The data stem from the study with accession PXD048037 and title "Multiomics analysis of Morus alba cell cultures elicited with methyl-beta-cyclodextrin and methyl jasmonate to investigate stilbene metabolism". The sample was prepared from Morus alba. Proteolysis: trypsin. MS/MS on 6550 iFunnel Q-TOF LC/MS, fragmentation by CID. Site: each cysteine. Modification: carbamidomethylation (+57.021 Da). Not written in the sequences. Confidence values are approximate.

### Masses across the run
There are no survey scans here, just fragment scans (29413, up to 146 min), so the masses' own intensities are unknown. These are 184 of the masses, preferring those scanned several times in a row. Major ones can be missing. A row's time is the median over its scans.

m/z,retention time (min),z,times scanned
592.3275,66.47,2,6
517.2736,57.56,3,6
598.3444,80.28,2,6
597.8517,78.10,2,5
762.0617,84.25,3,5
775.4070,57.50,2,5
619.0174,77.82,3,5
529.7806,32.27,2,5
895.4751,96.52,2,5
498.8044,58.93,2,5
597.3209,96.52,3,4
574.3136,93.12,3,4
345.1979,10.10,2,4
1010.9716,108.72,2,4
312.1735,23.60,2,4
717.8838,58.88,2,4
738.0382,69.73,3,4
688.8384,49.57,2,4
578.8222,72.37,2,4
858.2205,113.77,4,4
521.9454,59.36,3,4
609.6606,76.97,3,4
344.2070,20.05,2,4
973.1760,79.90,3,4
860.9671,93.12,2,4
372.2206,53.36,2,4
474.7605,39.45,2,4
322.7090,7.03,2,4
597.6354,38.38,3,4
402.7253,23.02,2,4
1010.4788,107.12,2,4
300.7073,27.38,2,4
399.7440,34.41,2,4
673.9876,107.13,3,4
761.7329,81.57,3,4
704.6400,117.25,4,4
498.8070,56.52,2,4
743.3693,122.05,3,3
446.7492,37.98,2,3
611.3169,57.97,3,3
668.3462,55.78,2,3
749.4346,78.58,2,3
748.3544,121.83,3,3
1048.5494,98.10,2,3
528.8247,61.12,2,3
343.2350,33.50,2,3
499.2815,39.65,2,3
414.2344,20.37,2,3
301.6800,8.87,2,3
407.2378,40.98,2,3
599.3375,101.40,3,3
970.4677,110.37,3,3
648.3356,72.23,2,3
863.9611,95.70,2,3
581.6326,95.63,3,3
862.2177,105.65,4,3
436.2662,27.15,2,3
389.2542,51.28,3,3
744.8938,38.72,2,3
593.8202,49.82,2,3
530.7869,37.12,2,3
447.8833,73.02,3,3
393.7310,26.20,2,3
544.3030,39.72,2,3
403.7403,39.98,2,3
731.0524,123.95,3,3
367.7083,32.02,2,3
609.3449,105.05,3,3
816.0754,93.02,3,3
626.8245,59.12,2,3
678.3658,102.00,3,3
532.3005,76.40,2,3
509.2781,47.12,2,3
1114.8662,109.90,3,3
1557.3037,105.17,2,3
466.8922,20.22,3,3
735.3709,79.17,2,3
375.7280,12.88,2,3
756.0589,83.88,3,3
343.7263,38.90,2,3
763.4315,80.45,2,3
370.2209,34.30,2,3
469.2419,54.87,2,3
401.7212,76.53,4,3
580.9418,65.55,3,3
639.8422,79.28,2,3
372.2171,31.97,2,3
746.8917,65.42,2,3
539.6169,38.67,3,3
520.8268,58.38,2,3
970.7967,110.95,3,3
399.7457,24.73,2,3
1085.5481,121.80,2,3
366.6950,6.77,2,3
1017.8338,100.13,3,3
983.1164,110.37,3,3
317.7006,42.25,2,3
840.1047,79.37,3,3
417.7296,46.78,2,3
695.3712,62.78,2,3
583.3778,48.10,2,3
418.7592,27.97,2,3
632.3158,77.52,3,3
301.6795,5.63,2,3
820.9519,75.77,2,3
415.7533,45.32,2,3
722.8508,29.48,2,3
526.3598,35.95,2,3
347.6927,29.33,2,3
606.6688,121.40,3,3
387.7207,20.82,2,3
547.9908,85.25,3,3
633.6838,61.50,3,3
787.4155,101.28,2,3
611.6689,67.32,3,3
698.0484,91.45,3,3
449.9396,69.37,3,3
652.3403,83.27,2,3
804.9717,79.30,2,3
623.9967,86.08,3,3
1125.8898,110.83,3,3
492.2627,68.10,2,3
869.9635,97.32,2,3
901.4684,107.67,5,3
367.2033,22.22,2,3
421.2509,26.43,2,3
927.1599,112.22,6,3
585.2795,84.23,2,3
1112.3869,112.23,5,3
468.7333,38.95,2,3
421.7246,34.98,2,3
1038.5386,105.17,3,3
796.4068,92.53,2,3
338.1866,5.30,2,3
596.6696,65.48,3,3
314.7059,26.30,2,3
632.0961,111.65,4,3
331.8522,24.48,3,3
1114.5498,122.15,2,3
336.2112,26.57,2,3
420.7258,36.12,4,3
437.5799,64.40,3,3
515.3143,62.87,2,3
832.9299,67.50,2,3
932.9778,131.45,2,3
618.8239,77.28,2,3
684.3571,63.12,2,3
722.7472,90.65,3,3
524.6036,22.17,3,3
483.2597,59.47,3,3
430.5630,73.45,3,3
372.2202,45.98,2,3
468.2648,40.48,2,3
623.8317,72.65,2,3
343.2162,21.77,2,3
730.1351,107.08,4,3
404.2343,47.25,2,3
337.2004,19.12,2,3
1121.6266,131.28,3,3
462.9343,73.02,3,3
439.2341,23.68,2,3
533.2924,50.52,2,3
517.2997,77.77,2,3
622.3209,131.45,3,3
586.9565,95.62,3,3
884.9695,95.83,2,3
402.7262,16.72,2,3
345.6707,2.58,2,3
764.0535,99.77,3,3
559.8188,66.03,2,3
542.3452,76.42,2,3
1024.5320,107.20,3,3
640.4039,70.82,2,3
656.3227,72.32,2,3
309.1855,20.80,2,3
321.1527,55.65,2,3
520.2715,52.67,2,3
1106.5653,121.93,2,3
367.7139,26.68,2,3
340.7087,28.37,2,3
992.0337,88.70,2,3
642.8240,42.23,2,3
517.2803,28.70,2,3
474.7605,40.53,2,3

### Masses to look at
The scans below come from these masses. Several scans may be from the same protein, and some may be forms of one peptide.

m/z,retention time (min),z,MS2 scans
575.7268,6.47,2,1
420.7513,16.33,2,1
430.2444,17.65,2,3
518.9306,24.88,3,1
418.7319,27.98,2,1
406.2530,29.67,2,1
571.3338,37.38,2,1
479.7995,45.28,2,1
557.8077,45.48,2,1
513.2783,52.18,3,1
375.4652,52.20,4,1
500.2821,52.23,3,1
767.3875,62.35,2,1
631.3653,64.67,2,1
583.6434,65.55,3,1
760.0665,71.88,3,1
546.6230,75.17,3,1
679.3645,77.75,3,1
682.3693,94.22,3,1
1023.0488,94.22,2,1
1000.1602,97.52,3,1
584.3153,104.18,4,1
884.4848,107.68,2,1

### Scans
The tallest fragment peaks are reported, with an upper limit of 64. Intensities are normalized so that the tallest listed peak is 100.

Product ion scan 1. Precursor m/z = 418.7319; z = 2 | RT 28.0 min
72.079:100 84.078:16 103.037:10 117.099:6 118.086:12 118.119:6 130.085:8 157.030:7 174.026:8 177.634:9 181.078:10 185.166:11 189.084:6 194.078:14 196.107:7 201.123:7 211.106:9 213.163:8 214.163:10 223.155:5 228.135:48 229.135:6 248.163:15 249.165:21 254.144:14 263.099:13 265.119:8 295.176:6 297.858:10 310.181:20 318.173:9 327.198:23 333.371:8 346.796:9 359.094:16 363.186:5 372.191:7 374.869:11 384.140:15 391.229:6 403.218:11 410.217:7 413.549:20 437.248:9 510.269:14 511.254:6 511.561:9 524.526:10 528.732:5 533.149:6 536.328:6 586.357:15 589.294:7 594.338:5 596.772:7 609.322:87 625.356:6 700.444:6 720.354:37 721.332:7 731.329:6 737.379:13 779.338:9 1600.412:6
Putative peptide: VQVFDTK - 95%
Assigned peaks: immonium V at 72.079 | y1-NH3 at 130.085 | b2-NH3 at 211.106 | b2 at 228.135 | y2 at 248.163 | b3 at 327.198 | y3 at 363.186 | parent-NH3++ at 410.217 | b5 at 589.294 | y5 at 609.322 | y6-NH3 at 720.354 | y6 at 737.379

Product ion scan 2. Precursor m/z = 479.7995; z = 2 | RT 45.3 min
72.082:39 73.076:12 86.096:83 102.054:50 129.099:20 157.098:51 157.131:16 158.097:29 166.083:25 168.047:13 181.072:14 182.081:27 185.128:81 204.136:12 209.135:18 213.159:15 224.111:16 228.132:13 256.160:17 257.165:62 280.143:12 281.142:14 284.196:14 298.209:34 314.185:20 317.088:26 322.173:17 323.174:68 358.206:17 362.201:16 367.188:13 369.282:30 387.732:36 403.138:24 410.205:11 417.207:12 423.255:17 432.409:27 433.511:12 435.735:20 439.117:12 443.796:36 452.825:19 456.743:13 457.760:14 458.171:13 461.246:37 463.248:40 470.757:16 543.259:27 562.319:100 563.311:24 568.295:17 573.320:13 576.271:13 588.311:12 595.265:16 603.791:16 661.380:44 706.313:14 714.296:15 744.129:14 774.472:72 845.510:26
Putative peptide: IALVVTGTGK - 99%
Assigned peaks: immonium V at 72.082 | immonium L/I at 86.096 | a2 at 157.131 | b2 at 185.128 | y2 at 204.136 | int ALV at 284.196 | b3 at 298.209 | y4 at 362.201 | y8++ at 387.732 | y9++ at 423.255 | y5 at 463.248 | y6 at 562.319 | y7 at 661.380 | y8 at 774.472 | y9 at 845.510

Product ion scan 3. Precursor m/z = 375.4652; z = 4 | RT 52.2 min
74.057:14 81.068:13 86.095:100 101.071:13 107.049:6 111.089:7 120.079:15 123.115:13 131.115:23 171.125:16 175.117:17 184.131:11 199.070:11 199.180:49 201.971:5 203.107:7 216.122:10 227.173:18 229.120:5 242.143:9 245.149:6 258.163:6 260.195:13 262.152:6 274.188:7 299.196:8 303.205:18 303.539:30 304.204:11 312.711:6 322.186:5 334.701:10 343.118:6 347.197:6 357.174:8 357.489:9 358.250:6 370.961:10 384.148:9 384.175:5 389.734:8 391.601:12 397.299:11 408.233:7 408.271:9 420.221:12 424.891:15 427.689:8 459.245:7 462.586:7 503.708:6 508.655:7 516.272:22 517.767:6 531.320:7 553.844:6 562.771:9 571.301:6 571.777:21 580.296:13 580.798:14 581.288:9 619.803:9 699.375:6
Putative peptide: LLLQDTFHEVKR - 99%
Assigned peaks: immonium L/I at 86.095 | immonium Q at 101.071 | immonium F at 120.079 | y1 at 175.117 | a2 at 199.180 | b2 at 227.173 | y5++ at 334.701 | int LQD at 357.174 | parent-H2O++++ at 370.961 | y6++ at 408.233 | y10+++ at 424.891 | y11+++ at 462.586 | y8++ at 516.272 | y4 at 531.320 | y9-H2O++ at 571.301 | y9-NH3++ at 571.777 | y9++ at 580.296 | y9++ isotope at 580.798

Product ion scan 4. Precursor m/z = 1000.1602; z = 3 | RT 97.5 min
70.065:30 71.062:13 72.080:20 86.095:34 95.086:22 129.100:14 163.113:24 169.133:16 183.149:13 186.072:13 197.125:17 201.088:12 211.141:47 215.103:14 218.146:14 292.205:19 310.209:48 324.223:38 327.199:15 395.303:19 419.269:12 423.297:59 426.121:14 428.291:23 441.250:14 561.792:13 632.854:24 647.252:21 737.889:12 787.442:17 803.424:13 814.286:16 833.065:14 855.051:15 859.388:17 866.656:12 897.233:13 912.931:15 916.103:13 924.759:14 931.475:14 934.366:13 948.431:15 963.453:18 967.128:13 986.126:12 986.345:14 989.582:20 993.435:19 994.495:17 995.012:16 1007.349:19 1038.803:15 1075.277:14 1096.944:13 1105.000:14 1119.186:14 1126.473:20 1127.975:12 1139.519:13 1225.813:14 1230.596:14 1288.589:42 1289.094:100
Putative peptide: no reliable match

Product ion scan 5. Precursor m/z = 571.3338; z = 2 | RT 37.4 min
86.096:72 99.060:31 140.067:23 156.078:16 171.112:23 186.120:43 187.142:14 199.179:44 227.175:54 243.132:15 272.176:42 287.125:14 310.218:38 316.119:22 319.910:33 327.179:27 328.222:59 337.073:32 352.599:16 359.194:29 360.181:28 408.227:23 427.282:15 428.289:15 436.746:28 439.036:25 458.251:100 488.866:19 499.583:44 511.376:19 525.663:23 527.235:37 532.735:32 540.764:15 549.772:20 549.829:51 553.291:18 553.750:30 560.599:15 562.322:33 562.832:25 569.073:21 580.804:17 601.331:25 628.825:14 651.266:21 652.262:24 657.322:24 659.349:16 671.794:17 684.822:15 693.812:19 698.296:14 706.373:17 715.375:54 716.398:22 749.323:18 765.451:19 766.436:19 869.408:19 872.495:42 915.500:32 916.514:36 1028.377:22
Putative peptide: LLTVNK[Carbamyl]ASPR - 85%
Assigned peaks: immonium L/I at 86.096 | a2 at 199.179 | b2 at 227.175 | y2 at 272.176 | b3-H2O at 310.218 | b3 at 328.222 | y8++ at 458.251 | parent-H2O++ at 562.322 | parent-NH3++ at 562.832 | y5 at 601.331 | y6 at 715.375 | b7-H2O at 765.451 | b7-NH3 at 766.436 | y8 at 915.500

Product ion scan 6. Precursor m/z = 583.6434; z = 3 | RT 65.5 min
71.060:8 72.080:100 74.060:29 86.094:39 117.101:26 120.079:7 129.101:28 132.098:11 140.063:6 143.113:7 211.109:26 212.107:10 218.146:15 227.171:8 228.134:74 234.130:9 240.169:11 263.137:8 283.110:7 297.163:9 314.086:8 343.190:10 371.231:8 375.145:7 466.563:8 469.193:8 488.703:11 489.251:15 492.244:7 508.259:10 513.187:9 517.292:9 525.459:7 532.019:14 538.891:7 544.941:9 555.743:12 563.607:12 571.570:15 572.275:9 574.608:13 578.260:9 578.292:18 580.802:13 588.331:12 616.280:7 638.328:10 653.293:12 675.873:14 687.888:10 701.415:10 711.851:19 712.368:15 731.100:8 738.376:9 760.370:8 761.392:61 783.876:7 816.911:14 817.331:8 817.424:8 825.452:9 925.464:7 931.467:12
Putative peptide: VQVFDTKDDLAADLAK - 99%
Assigned peaks: immonium V at 72.080 | y1++ at 74.060 | immonium L/I at 86.094 | immonium F at 120.079 | y1-H2O at 129.101 | b2-NH3 at 211.109 | y2 at 218.146 | b2 at 228.134 | int FDTK at 492.244 | y5 at 517.292 | b5-NH3 at 572.275 | y11++ at 580.802 | y6 at 588.331 | y12++ at 638.328 | y7 at 701.415 | y13++ at 711.851 | y14++ at 761.392 | y15-NH3++ at 816.911 | y9 at 931.467

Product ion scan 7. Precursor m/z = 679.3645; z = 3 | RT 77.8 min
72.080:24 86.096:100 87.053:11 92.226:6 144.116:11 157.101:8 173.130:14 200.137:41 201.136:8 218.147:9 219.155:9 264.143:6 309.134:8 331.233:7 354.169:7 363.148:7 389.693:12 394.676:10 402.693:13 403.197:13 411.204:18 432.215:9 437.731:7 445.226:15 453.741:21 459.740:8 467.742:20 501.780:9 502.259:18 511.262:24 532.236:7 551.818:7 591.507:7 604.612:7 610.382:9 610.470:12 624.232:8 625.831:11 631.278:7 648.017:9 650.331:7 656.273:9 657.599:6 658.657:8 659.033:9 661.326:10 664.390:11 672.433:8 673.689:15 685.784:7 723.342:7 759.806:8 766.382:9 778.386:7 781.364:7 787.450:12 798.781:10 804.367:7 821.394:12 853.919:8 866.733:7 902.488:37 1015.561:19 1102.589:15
Putative peptide: NIK[Carbamyl]HNGNISLDDVIEIAK - 75% or [Carbamyl]-NIKHNGNISLDDVIEIAK - 10%
The doubt is over which residue is modified.
Assigned peaks (first sequence): immonium V at 72.080 | immonium L/I at 86.096 | a1 at 87.053 | a2 at 200.137 | y2 at 218.147 | y3 at 331.233 | b7-NH3++ at 402.693 | b7-NH3++ isotope at 403.197 | b7++ at 411.204 | b8++ at 467.742 | b9-H2O++ at 502.259 | b9++ at 511.262 | b5 at 650.331 | y6 at 672.433 | parent-NH3+++ at 673.689 | b13-H2O++ at 723.342 | y7 at 787.450 | b7-NH3 at 804.367 | b7 at 821.394 | y8 at 902.488 | y9 at 1015.561 | y10 at 1102.589

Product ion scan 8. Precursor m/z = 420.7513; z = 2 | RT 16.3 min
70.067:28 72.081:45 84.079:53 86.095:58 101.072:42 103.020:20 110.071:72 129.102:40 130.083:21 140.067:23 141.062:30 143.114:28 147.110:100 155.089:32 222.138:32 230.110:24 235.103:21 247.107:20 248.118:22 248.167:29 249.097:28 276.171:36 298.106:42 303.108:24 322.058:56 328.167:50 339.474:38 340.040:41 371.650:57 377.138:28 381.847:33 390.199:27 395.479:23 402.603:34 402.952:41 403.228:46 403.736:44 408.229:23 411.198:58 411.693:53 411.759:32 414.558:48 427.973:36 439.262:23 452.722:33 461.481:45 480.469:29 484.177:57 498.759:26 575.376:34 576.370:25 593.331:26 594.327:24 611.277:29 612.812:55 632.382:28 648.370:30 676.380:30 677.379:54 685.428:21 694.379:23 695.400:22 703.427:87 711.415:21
Putative peptide: HQLTLTK - 95%
Assigned peaks: immonium K-NH3 at 84.079 | immonium L/I at 86.095 | immonium H at 110.071 | y1-H2O at 129.102 | y1-NH3 at 130.083 | y1 at 147.110 | b2-NH3 at 249.097 | y5 at 575.376 | b5 at 593.331 | b6 at 694.379 | y6 at 703.427

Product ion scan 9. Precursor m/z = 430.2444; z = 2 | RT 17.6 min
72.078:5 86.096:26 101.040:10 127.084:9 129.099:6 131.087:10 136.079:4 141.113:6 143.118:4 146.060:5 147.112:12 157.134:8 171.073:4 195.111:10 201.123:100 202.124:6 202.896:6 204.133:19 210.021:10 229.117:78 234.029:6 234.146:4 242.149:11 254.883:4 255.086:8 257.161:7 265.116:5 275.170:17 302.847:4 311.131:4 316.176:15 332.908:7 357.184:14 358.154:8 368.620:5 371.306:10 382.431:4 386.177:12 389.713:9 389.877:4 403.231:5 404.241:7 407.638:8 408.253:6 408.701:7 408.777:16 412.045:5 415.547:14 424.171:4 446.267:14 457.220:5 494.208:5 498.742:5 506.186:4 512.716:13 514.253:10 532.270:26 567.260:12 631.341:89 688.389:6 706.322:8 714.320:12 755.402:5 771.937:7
Putative peptide: no reliable match

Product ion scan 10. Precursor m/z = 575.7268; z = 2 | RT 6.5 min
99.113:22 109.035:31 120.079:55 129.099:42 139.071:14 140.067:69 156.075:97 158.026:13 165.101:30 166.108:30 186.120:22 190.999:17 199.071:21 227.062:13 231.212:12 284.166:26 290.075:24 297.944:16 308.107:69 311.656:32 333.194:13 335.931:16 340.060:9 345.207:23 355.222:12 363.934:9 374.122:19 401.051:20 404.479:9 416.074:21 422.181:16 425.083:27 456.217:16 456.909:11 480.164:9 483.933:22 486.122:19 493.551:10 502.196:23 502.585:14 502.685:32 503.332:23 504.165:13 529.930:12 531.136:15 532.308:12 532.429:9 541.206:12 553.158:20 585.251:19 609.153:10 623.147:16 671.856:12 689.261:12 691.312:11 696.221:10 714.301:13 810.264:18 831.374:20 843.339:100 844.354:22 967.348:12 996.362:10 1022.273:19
Putative peptide: FCEEEDGKH - 99%
Assigned peaks: immonium F at 120.079 | y1 at 156.075 | y2 at 284.166 | b2 at 308.107 | y7++ at 422.181 | y4 at 456.217 | y8++ at 502.196 | y5 at 585.251 | y6 at 714.301 | b6 at 810.264 | y7 at 843.339

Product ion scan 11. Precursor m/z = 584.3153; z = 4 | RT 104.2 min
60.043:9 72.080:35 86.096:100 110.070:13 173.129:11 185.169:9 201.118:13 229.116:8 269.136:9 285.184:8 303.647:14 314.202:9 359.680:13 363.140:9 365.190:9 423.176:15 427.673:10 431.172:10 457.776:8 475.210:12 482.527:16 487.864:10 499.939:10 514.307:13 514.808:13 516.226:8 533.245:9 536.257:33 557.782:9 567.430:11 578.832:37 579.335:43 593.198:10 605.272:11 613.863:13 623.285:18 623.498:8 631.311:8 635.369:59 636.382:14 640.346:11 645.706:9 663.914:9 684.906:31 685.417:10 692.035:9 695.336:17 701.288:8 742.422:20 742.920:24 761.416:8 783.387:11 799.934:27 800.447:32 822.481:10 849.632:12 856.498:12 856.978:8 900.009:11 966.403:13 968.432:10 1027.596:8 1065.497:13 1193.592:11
Putative peptide: HNGNISLDDVIEIAK[Carbamyl]IMRPR - 80%
Assigned peaks: immonium S at 60.043 | immonium V at 72.080 | immonium L/I at 86.096 | immonium H at 110.070 | int LD at 229.116 | b7-H2O++ at 359.680 | b4 at 423.176 | y7++ at 457.776 | b9-NH3++ at 475.210 | y8++ at 514.307 | y8++ isotope at 514.808 | b10++ at 533.245 | b5 at 536.257 | y9++ at 578.832 | y9++ isotope at 579.335 | b6-H2O at 605.272 | b6 at 623.285 | y10++ at 635.369 | y11++ at 684.906 | y12++ at 742.422 | y12++ isotope at 742.920 | y13++ at 799.934 | y15++ at 900.009 | b10 at 1065.497

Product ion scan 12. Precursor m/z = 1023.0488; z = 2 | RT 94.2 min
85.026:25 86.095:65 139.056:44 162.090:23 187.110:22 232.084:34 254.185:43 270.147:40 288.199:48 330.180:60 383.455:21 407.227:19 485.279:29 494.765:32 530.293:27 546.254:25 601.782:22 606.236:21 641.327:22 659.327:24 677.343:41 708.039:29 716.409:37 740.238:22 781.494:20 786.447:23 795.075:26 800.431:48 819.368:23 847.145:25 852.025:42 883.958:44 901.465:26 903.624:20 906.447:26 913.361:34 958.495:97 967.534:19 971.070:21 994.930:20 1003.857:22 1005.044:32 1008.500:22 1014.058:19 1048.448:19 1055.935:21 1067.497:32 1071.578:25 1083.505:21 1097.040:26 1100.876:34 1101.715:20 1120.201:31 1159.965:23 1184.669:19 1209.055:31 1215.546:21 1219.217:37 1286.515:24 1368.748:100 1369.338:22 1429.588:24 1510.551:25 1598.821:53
Putative peptide: FLSVTEPSLLGDAGQLEIR - 90%
Assigned peaks: immonium L/I at 86.095 | y2 at 288.199 | b3-H2O at 330.180 | b5-H2O at 530.293 | b6-H2O at 659.327 | b6 at 677.343 | y7 at 786.447 | y17-H2O++ at 883.958 | y8 at 901.465 | y9 at 958.495 | parent-H2O++ at 1014.058 | y10 at 1071.578 | y11 at 1184.669 | y13 at 1368.748 | y15 at 1598.821

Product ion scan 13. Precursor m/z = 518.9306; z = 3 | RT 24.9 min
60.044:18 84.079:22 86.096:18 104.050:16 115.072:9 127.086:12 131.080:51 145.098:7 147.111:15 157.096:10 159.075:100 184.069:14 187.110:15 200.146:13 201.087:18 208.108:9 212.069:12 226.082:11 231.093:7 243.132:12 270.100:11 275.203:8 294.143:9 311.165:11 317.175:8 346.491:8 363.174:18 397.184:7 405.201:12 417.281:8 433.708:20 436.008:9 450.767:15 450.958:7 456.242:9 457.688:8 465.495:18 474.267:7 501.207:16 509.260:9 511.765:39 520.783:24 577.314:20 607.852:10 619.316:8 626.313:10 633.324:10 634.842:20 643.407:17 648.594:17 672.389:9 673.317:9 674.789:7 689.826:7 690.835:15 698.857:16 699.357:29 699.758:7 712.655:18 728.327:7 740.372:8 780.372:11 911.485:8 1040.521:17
Putative peptide: unknown

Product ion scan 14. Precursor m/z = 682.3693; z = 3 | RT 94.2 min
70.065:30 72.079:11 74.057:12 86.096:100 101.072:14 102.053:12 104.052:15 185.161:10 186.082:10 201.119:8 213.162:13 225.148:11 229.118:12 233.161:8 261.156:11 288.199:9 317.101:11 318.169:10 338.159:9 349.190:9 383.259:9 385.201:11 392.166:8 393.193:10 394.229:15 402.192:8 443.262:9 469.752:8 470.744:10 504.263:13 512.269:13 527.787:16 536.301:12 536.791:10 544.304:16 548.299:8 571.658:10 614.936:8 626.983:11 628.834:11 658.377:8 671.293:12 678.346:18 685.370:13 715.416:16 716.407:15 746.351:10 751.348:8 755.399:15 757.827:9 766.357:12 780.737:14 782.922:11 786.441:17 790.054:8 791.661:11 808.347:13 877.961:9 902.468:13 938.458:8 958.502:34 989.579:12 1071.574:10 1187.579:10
The same neutral mass as scan 12, in a different charge state and at about the same time. Shared peaks include that scan's y2, y7, y9 and y10.
Putative peptide: FLSVTEPSLLGDAGQLEIR - 90%
Assigned peaks: immonium P at 70.065 | immonium V at 72.079 | immonium L/I at 86.096 | immonium E at 102.053 | a2 at 233.161 | b2 at 261.156 | y2 at 288.199 | y9-H2O++ at 470.744 | y10-NH3++ at 527.787 | y10++ at 536.301 | b5 at 548.299 | y5 at 658.377 | y6 at 715.416 | y7 at 786.441 | y9 at 958.502 | y10 at 1071.574

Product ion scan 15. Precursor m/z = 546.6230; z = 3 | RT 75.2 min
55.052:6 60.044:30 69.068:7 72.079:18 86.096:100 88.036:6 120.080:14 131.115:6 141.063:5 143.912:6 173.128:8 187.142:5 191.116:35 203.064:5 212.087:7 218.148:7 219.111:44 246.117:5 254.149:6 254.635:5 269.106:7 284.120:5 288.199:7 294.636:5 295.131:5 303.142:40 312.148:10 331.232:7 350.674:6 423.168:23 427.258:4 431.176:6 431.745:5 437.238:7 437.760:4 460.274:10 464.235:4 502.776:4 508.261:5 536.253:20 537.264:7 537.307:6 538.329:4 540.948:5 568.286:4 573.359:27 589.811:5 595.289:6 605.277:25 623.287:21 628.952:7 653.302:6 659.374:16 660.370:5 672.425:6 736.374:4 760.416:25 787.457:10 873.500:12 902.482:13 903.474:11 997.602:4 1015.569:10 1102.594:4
Putative peptide: HNGNISLDDVIEIAK - 99%
Assigned peaks: immonium S at 60.044 | immonium V at 72.079 | immonium L/I at 86.096 | b4++ at 212.087 | y2 at 218.148 | b6-H2O++ at 303.142 | b6++ at 312.148 | y3 at 331.232 | b4 at 423.168 | int SLDD at 431.176 | y4 at 460.274 | a5 at 508.261 | b5 at 536.253 | parent-NH3+++ at 540.948 | y5 at 573.359 | a6 at 595.289 | b6-H2O at 605.277 | b6 at 623.287 | y6 at 672.425 | b7 at 736.374 | y7 at 787.457 | y8 at 902.482 | y9 at 1015.569 | y10 at 1102.594

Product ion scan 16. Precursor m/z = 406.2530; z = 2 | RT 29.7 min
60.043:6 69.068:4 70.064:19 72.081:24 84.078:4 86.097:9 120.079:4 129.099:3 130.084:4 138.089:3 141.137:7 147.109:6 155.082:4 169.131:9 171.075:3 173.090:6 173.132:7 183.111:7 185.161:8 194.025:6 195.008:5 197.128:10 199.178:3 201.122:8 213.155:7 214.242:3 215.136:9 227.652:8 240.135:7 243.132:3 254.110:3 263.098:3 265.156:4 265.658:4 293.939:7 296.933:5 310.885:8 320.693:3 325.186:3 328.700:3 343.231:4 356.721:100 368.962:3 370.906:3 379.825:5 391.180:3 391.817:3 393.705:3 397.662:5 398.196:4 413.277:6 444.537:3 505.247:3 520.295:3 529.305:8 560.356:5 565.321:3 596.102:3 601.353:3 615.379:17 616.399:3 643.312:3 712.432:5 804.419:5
Putative peptide: VPGAVGAIK - 80%
Assigned peaks: immonium P at 70.064 | immonium V at 72.081 | immonium L/I at 86.097 | y1-NH3 at 130.084 | int PG at 155.082 | a2 at 169.131 | b2 at 197.128 | b4 at 325.186 | y8++ at 356.721 | y7 at 615.379 | y8 at 712.432

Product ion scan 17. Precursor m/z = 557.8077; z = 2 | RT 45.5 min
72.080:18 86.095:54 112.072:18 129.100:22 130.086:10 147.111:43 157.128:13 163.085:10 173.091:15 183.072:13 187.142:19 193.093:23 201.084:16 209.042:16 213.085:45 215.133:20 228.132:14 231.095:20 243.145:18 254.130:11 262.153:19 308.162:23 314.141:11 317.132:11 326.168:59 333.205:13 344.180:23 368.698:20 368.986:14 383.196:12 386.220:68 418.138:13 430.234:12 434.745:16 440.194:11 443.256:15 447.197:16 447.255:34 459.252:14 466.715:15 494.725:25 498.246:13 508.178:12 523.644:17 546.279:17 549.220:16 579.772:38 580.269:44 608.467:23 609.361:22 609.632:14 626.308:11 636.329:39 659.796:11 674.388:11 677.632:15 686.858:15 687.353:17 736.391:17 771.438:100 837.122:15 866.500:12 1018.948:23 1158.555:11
Putative peptide: ETLPGGISVNK - 99%
Assigned peaks: immonium V at 72.080 | immonium L/I at 86.095 | y1-H2O at 129.100 | y1-NH3 at 130.086 | y1 at 147.111 | b2-H2O at 213.085 | int GGI at 228.132 | b2 at 231.095 | y2-H2O at 243.145 | b3-H2O at 326.168 | b3 at 344.180 | y8++ at 386.220 | y4-NH3 at 430.234 | y4 at 447.255 | b5 at 498.246 | y7 at 674.388 | y8 at 771.438 | y9-H2O at 866.500

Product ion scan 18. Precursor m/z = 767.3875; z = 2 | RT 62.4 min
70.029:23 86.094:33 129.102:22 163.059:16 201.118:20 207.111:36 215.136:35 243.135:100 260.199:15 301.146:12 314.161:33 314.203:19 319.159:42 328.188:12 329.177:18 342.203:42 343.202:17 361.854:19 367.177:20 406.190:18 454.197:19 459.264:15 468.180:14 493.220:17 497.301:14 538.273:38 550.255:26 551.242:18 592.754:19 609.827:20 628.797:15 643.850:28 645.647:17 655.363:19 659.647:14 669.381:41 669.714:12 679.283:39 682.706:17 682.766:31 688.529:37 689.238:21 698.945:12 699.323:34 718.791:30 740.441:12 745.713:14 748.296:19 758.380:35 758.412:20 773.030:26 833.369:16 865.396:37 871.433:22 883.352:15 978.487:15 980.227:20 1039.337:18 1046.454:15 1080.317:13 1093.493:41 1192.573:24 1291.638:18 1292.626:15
Putative peptide: IEVVDLVSEGSSGDK - 99%
Assigned peaks: immonium L/I at 86.094 | y1-H2O at 129.102 | a2 at 215.136 | b2 at 243.135 | y3-H2O at 301.146 | a3 at 314.203 | y3 at 319.159 | int EVV at 328.188 | b3 at 342.203 | y4 at 406.190 | y5 at 493.220 | y6 at 550.255 | b6 at 669.381 | y7 at 679.283 | y8-H2O at 748.296 | parent-H2O++ at 758.380 | y9 at 865.396 | y10 at 978.487 | y11 at 1093.493 | y12 at 1192.573 | y13 at 1291.638

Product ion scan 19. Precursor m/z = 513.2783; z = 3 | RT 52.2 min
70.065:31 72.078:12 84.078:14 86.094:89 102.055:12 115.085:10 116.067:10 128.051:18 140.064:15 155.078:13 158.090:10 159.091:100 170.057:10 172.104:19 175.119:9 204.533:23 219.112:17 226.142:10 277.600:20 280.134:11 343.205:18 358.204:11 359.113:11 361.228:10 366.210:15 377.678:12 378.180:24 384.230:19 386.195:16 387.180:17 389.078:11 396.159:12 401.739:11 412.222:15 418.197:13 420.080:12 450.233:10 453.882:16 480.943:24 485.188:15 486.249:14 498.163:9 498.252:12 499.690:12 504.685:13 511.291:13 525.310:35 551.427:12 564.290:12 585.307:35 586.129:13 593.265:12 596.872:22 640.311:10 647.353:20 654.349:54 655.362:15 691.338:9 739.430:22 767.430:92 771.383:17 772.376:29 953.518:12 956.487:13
Putative peptide: RIPTGELWAGNPAR - 90%
Assigned peaks: immonium P at 70.065 | immonium L/I at 86.094 | immonium E at 102.055 | y1-NH3 at 158.090 | immonium W at 159.091 | y3++ at 172.104 | y1 at 175.119 | y3 at 343.205 | y7-NH3++ at 377.678 | b7++ at 384.230 | y7++ at 386.195 | y9-H2O++ at 498.252 | b5 at 525.310 | y6 at 585.307 | b6 at 654.349 | b7 at 767.430 | y7 at 771.383 | b8 at 953.518

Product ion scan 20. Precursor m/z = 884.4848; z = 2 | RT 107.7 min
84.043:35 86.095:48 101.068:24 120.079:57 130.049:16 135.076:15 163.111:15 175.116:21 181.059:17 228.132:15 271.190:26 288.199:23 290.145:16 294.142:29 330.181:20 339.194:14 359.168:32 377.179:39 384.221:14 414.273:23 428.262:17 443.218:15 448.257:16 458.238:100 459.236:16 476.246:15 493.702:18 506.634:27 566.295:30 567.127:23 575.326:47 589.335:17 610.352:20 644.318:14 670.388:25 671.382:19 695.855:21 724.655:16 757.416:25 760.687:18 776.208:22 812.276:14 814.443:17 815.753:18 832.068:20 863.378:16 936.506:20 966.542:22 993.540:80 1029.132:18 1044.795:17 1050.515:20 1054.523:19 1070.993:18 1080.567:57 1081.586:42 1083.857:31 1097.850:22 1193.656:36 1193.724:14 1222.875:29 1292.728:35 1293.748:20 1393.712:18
Putative peptide: GAFTVVLSGGSLIDYLR - 99%
Assigned peaks: immonium L/I at 86.095 | immonium F at 120.079 | y1 at 175.116 | y2 at 288.199 | b4-H2O at 359.168 | b4 at 377.179 | a5 at 448.257 | b5-H2O at 458.238 | b5 at 476.246 | y4 at 566.295 | b6 at 575.326 | b7-H2O at 670.388 | b8-H2O at 757.416 | b9-H2O at 814.443 | y8 at 936.506 | y9 at 993.540 | y10 at 1080.567 | y11 at 1193.656 | y12 at 1292.728

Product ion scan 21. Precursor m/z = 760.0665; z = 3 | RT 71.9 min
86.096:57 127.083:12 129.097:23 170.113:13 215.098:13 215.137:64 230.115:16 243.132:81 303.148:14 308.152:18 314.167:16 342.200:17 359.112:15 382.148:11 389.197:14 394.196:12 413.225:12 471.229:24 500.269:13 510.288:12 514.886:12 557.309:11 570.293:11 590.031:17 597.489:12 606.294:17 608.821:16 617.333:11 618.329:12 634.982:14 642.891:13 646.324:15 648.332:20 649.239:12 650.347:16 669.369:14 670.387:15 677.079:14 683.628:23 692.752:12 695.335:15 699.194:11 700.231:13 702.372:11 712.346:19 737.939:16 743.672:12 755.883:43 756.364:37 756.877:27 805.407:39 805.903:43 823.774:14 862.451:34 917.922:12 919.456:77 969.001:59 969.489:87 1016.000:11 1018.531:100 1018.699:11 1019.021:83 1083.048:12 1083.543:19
Against scan 18, the neutral mass is about 744.42 Da heavier. Shared peaks include that scan's b2, b3 and b6.
Putative peptide: IEVVDLVSEGSSGDKLSSSTLR - 90%
Assigned peaks: immonium L/I at 86.096 | a2 at 215.137 | b2 at 243.132 | b3 at 342.200 | y6 at 650.347 | b6 at 669.369 | y14++ at 712.346 | y15++ at 755.883 | y16++ at 805.407 | b16-H2O++ at 805.903 | y18++ at 919.456 | y19++ at 969.001 | y20++ at 1018.531 | y21++ at 1083.048 | y21++ isotope at 1083.543

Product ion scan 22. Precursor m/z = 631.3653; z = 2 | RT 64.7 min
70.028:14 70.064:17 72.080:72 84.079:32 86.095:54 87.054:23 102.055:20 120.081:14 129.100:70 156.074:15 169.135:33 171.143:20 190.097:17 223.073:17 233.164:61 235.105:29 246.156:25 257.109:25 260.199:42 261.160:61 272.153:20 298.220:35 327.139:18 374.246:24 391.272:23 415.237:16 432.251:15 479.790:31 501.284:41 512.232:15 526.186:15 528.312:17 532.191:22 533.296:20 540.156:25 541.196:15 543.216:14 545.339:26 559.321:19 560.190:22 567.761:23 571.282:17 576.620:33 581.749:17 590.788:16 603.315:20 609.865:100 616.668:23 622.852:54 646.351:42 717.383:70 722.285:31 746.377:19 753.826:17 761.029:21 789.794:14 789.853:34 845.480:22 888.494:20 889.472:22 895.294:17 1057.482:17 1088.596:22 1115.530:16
Putative peptide: LFLK[Carbamyl]ASAELAR - 90%
Assigned peaks: immonium L/I at 86.095 | immonium E at 102.055 | immonium F at 120.081 | a2 at 233.164 | y2 at 246.156 | b2 at 261.160 | b3 at 374.246 | y9++ at 501.284 | b4-NH3 at 528.312 | b4 at 545.339 | y5 at 559.321 | parent-NH3++ at 622.852 | y6 at 646.351 | y7 at 717.383 | y8 at 888.494

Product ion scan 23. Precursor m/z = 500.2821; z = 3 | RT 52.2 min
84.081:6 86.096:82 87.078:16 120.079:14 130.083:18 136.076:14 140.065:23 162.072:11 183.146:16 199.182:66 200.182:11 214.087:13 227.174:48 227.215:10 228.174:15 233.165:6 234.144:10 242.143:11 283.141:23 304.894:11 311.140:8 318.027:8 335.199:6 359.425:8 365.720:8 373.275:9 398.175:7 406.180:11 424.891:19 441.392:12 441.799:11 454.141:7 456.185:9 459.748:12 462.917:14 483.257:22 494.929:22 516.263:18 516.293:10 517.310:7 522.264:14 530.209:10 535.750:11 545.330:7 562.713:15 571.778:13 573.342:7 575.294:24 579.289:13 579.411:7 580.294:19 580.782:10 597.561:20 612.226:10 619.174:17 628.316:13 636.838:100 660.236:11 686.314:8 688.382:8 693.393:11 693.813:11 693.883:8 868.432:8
The same neutral mass as scan 3, at another charge and at about the same time. The peaks in common include that scan's b2, y8++, y9++ and y10+++.
Putative peptide: LLLQDTFHEVKR - 80%
Assigned peaks: immonium K-NH3 at 84.081 | immonium L/I at 86.096 | immonium F at 120.079 | a2 at 199.182 | b2 at 227.174 | y10+++ at 424.891 | y8++ at 516.263 | y9-NH3++ at 571.778 | y9++ at 580.294 | y10-NH3++ at 628.316 | y10++ at 636.838 | y11++ at 693.393

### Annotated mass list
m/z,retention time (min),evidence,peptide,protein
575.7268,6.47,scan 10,FCEEEDGKH,Glycine cleavage system H protein (W9RF35)
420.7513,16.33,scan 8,HQLTLTK,Protein TOC75-3 (W9S4Z7)
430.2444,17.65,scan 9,not assigned,-
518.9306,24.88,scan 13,not assigned,-
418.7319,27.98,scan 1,VQVFDTK,Probable 6-phosphogluconolactonase (W9QUG6)
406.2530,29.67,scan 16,VPGAVGAIK (uncertain),"GBF-interacting protein 1 N-terminal domain-containing protein (W9QMQ8), if the peptide is right"
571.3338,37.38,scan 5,LLTVNK[Carbamyl]ASPR,31 kDa ribonucleoprotein (W9RV57)
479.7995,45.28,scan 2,IALVVTGTGK,Probable 6-phosphogluconolactonase (W9QUG6)
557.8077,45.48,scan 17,ETLPGGISVNK,pantetheine-phosphate adenylyltransferase (W9QYS2)
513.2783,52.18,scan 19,RIPTGELWAGNPAR,Gamma carbonic anhydrase-like 2 (W9QC98)
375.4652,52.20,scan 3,LLLQDTFHEVKR,GBF-interacting protein 1 N-terminal domain-containing protein (W9QMQ8)
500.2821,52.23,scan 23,LLLQDTFHEVKR (uncertain),"GBF-interacting protein 1 N-terminal domain-containing protein (W9QMQ8), if the peptide is right"
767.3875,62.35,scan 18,IEVVDLVSEGSSGDK,pantetheine-phosphate adenylyltransferase (W9QYS2)
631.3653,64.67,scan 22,LFLK[Carbamyl]ASAELAR,pantetheine-phosphate adenylyltransferase (W9QYS2)
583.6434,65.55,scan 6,VQVFDTKDDLAADLAK,Probable 6-phosphogluconolactonase (W9QUG6)
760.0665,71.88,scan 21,IEVVDLVSEGSSGDKLSSSTLR,pantetheine-phosphate adenylyltransferase (W9QYS2)
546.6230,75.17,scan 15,HNGNISLDDVIEIAK,60S ribosomal protein L12 (W9R6G5)
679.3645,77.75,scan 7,NIK[Carbamyl]HNGNISLDDVIEIAK (site uncertain),60S ribosomal protein L12 (W9R6G5)
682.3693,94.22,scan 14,FLSVTEPSLLGDAGQLEIR,Endoplasmin-like protein (W9QZ15)
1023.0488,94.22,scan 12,FLSVTEPSLLGDAGQLEIR,Endoplasmin-like protein (W9QZ15)
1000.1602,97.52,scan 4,not assigned,-
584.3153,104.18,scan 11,HNGNISLDDVIEIAK[Carbamyl]IMRPR (uncertain),"60S ribosomal protein L12 (W9R6G5), if the peptide is right"
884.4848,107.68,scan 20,GAFTVVLSGGSLIDYLR,Probable 6-phosphogluconolactonase (W9QUG6)

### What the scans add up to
- Scans 1, 2, 6 and 20: 4 peptides of Probable 6-phosphogluconolactonase (L484_001657, W9QUG6, Morus notabilis). These scans cover residues 79-94, 108-124 and 274-283 of its 323 residues.
- Scans 7 and 15: 2 peptides of 60S ribosomal protein L12 (L484_007651, W9R6G5, Morus notabilis). These scans cover residues 98-115 of its 166 residues. Scan 11 may belong here too.
- Scans 17, 18, 21 and 22: 4 peptides of pantetheine-phosphate adenylyltransferase (L484_014601, W9QYS2, Morus notabilis). These scans cover residues 37-47, 118-128 and 140-161 of its 487 residues.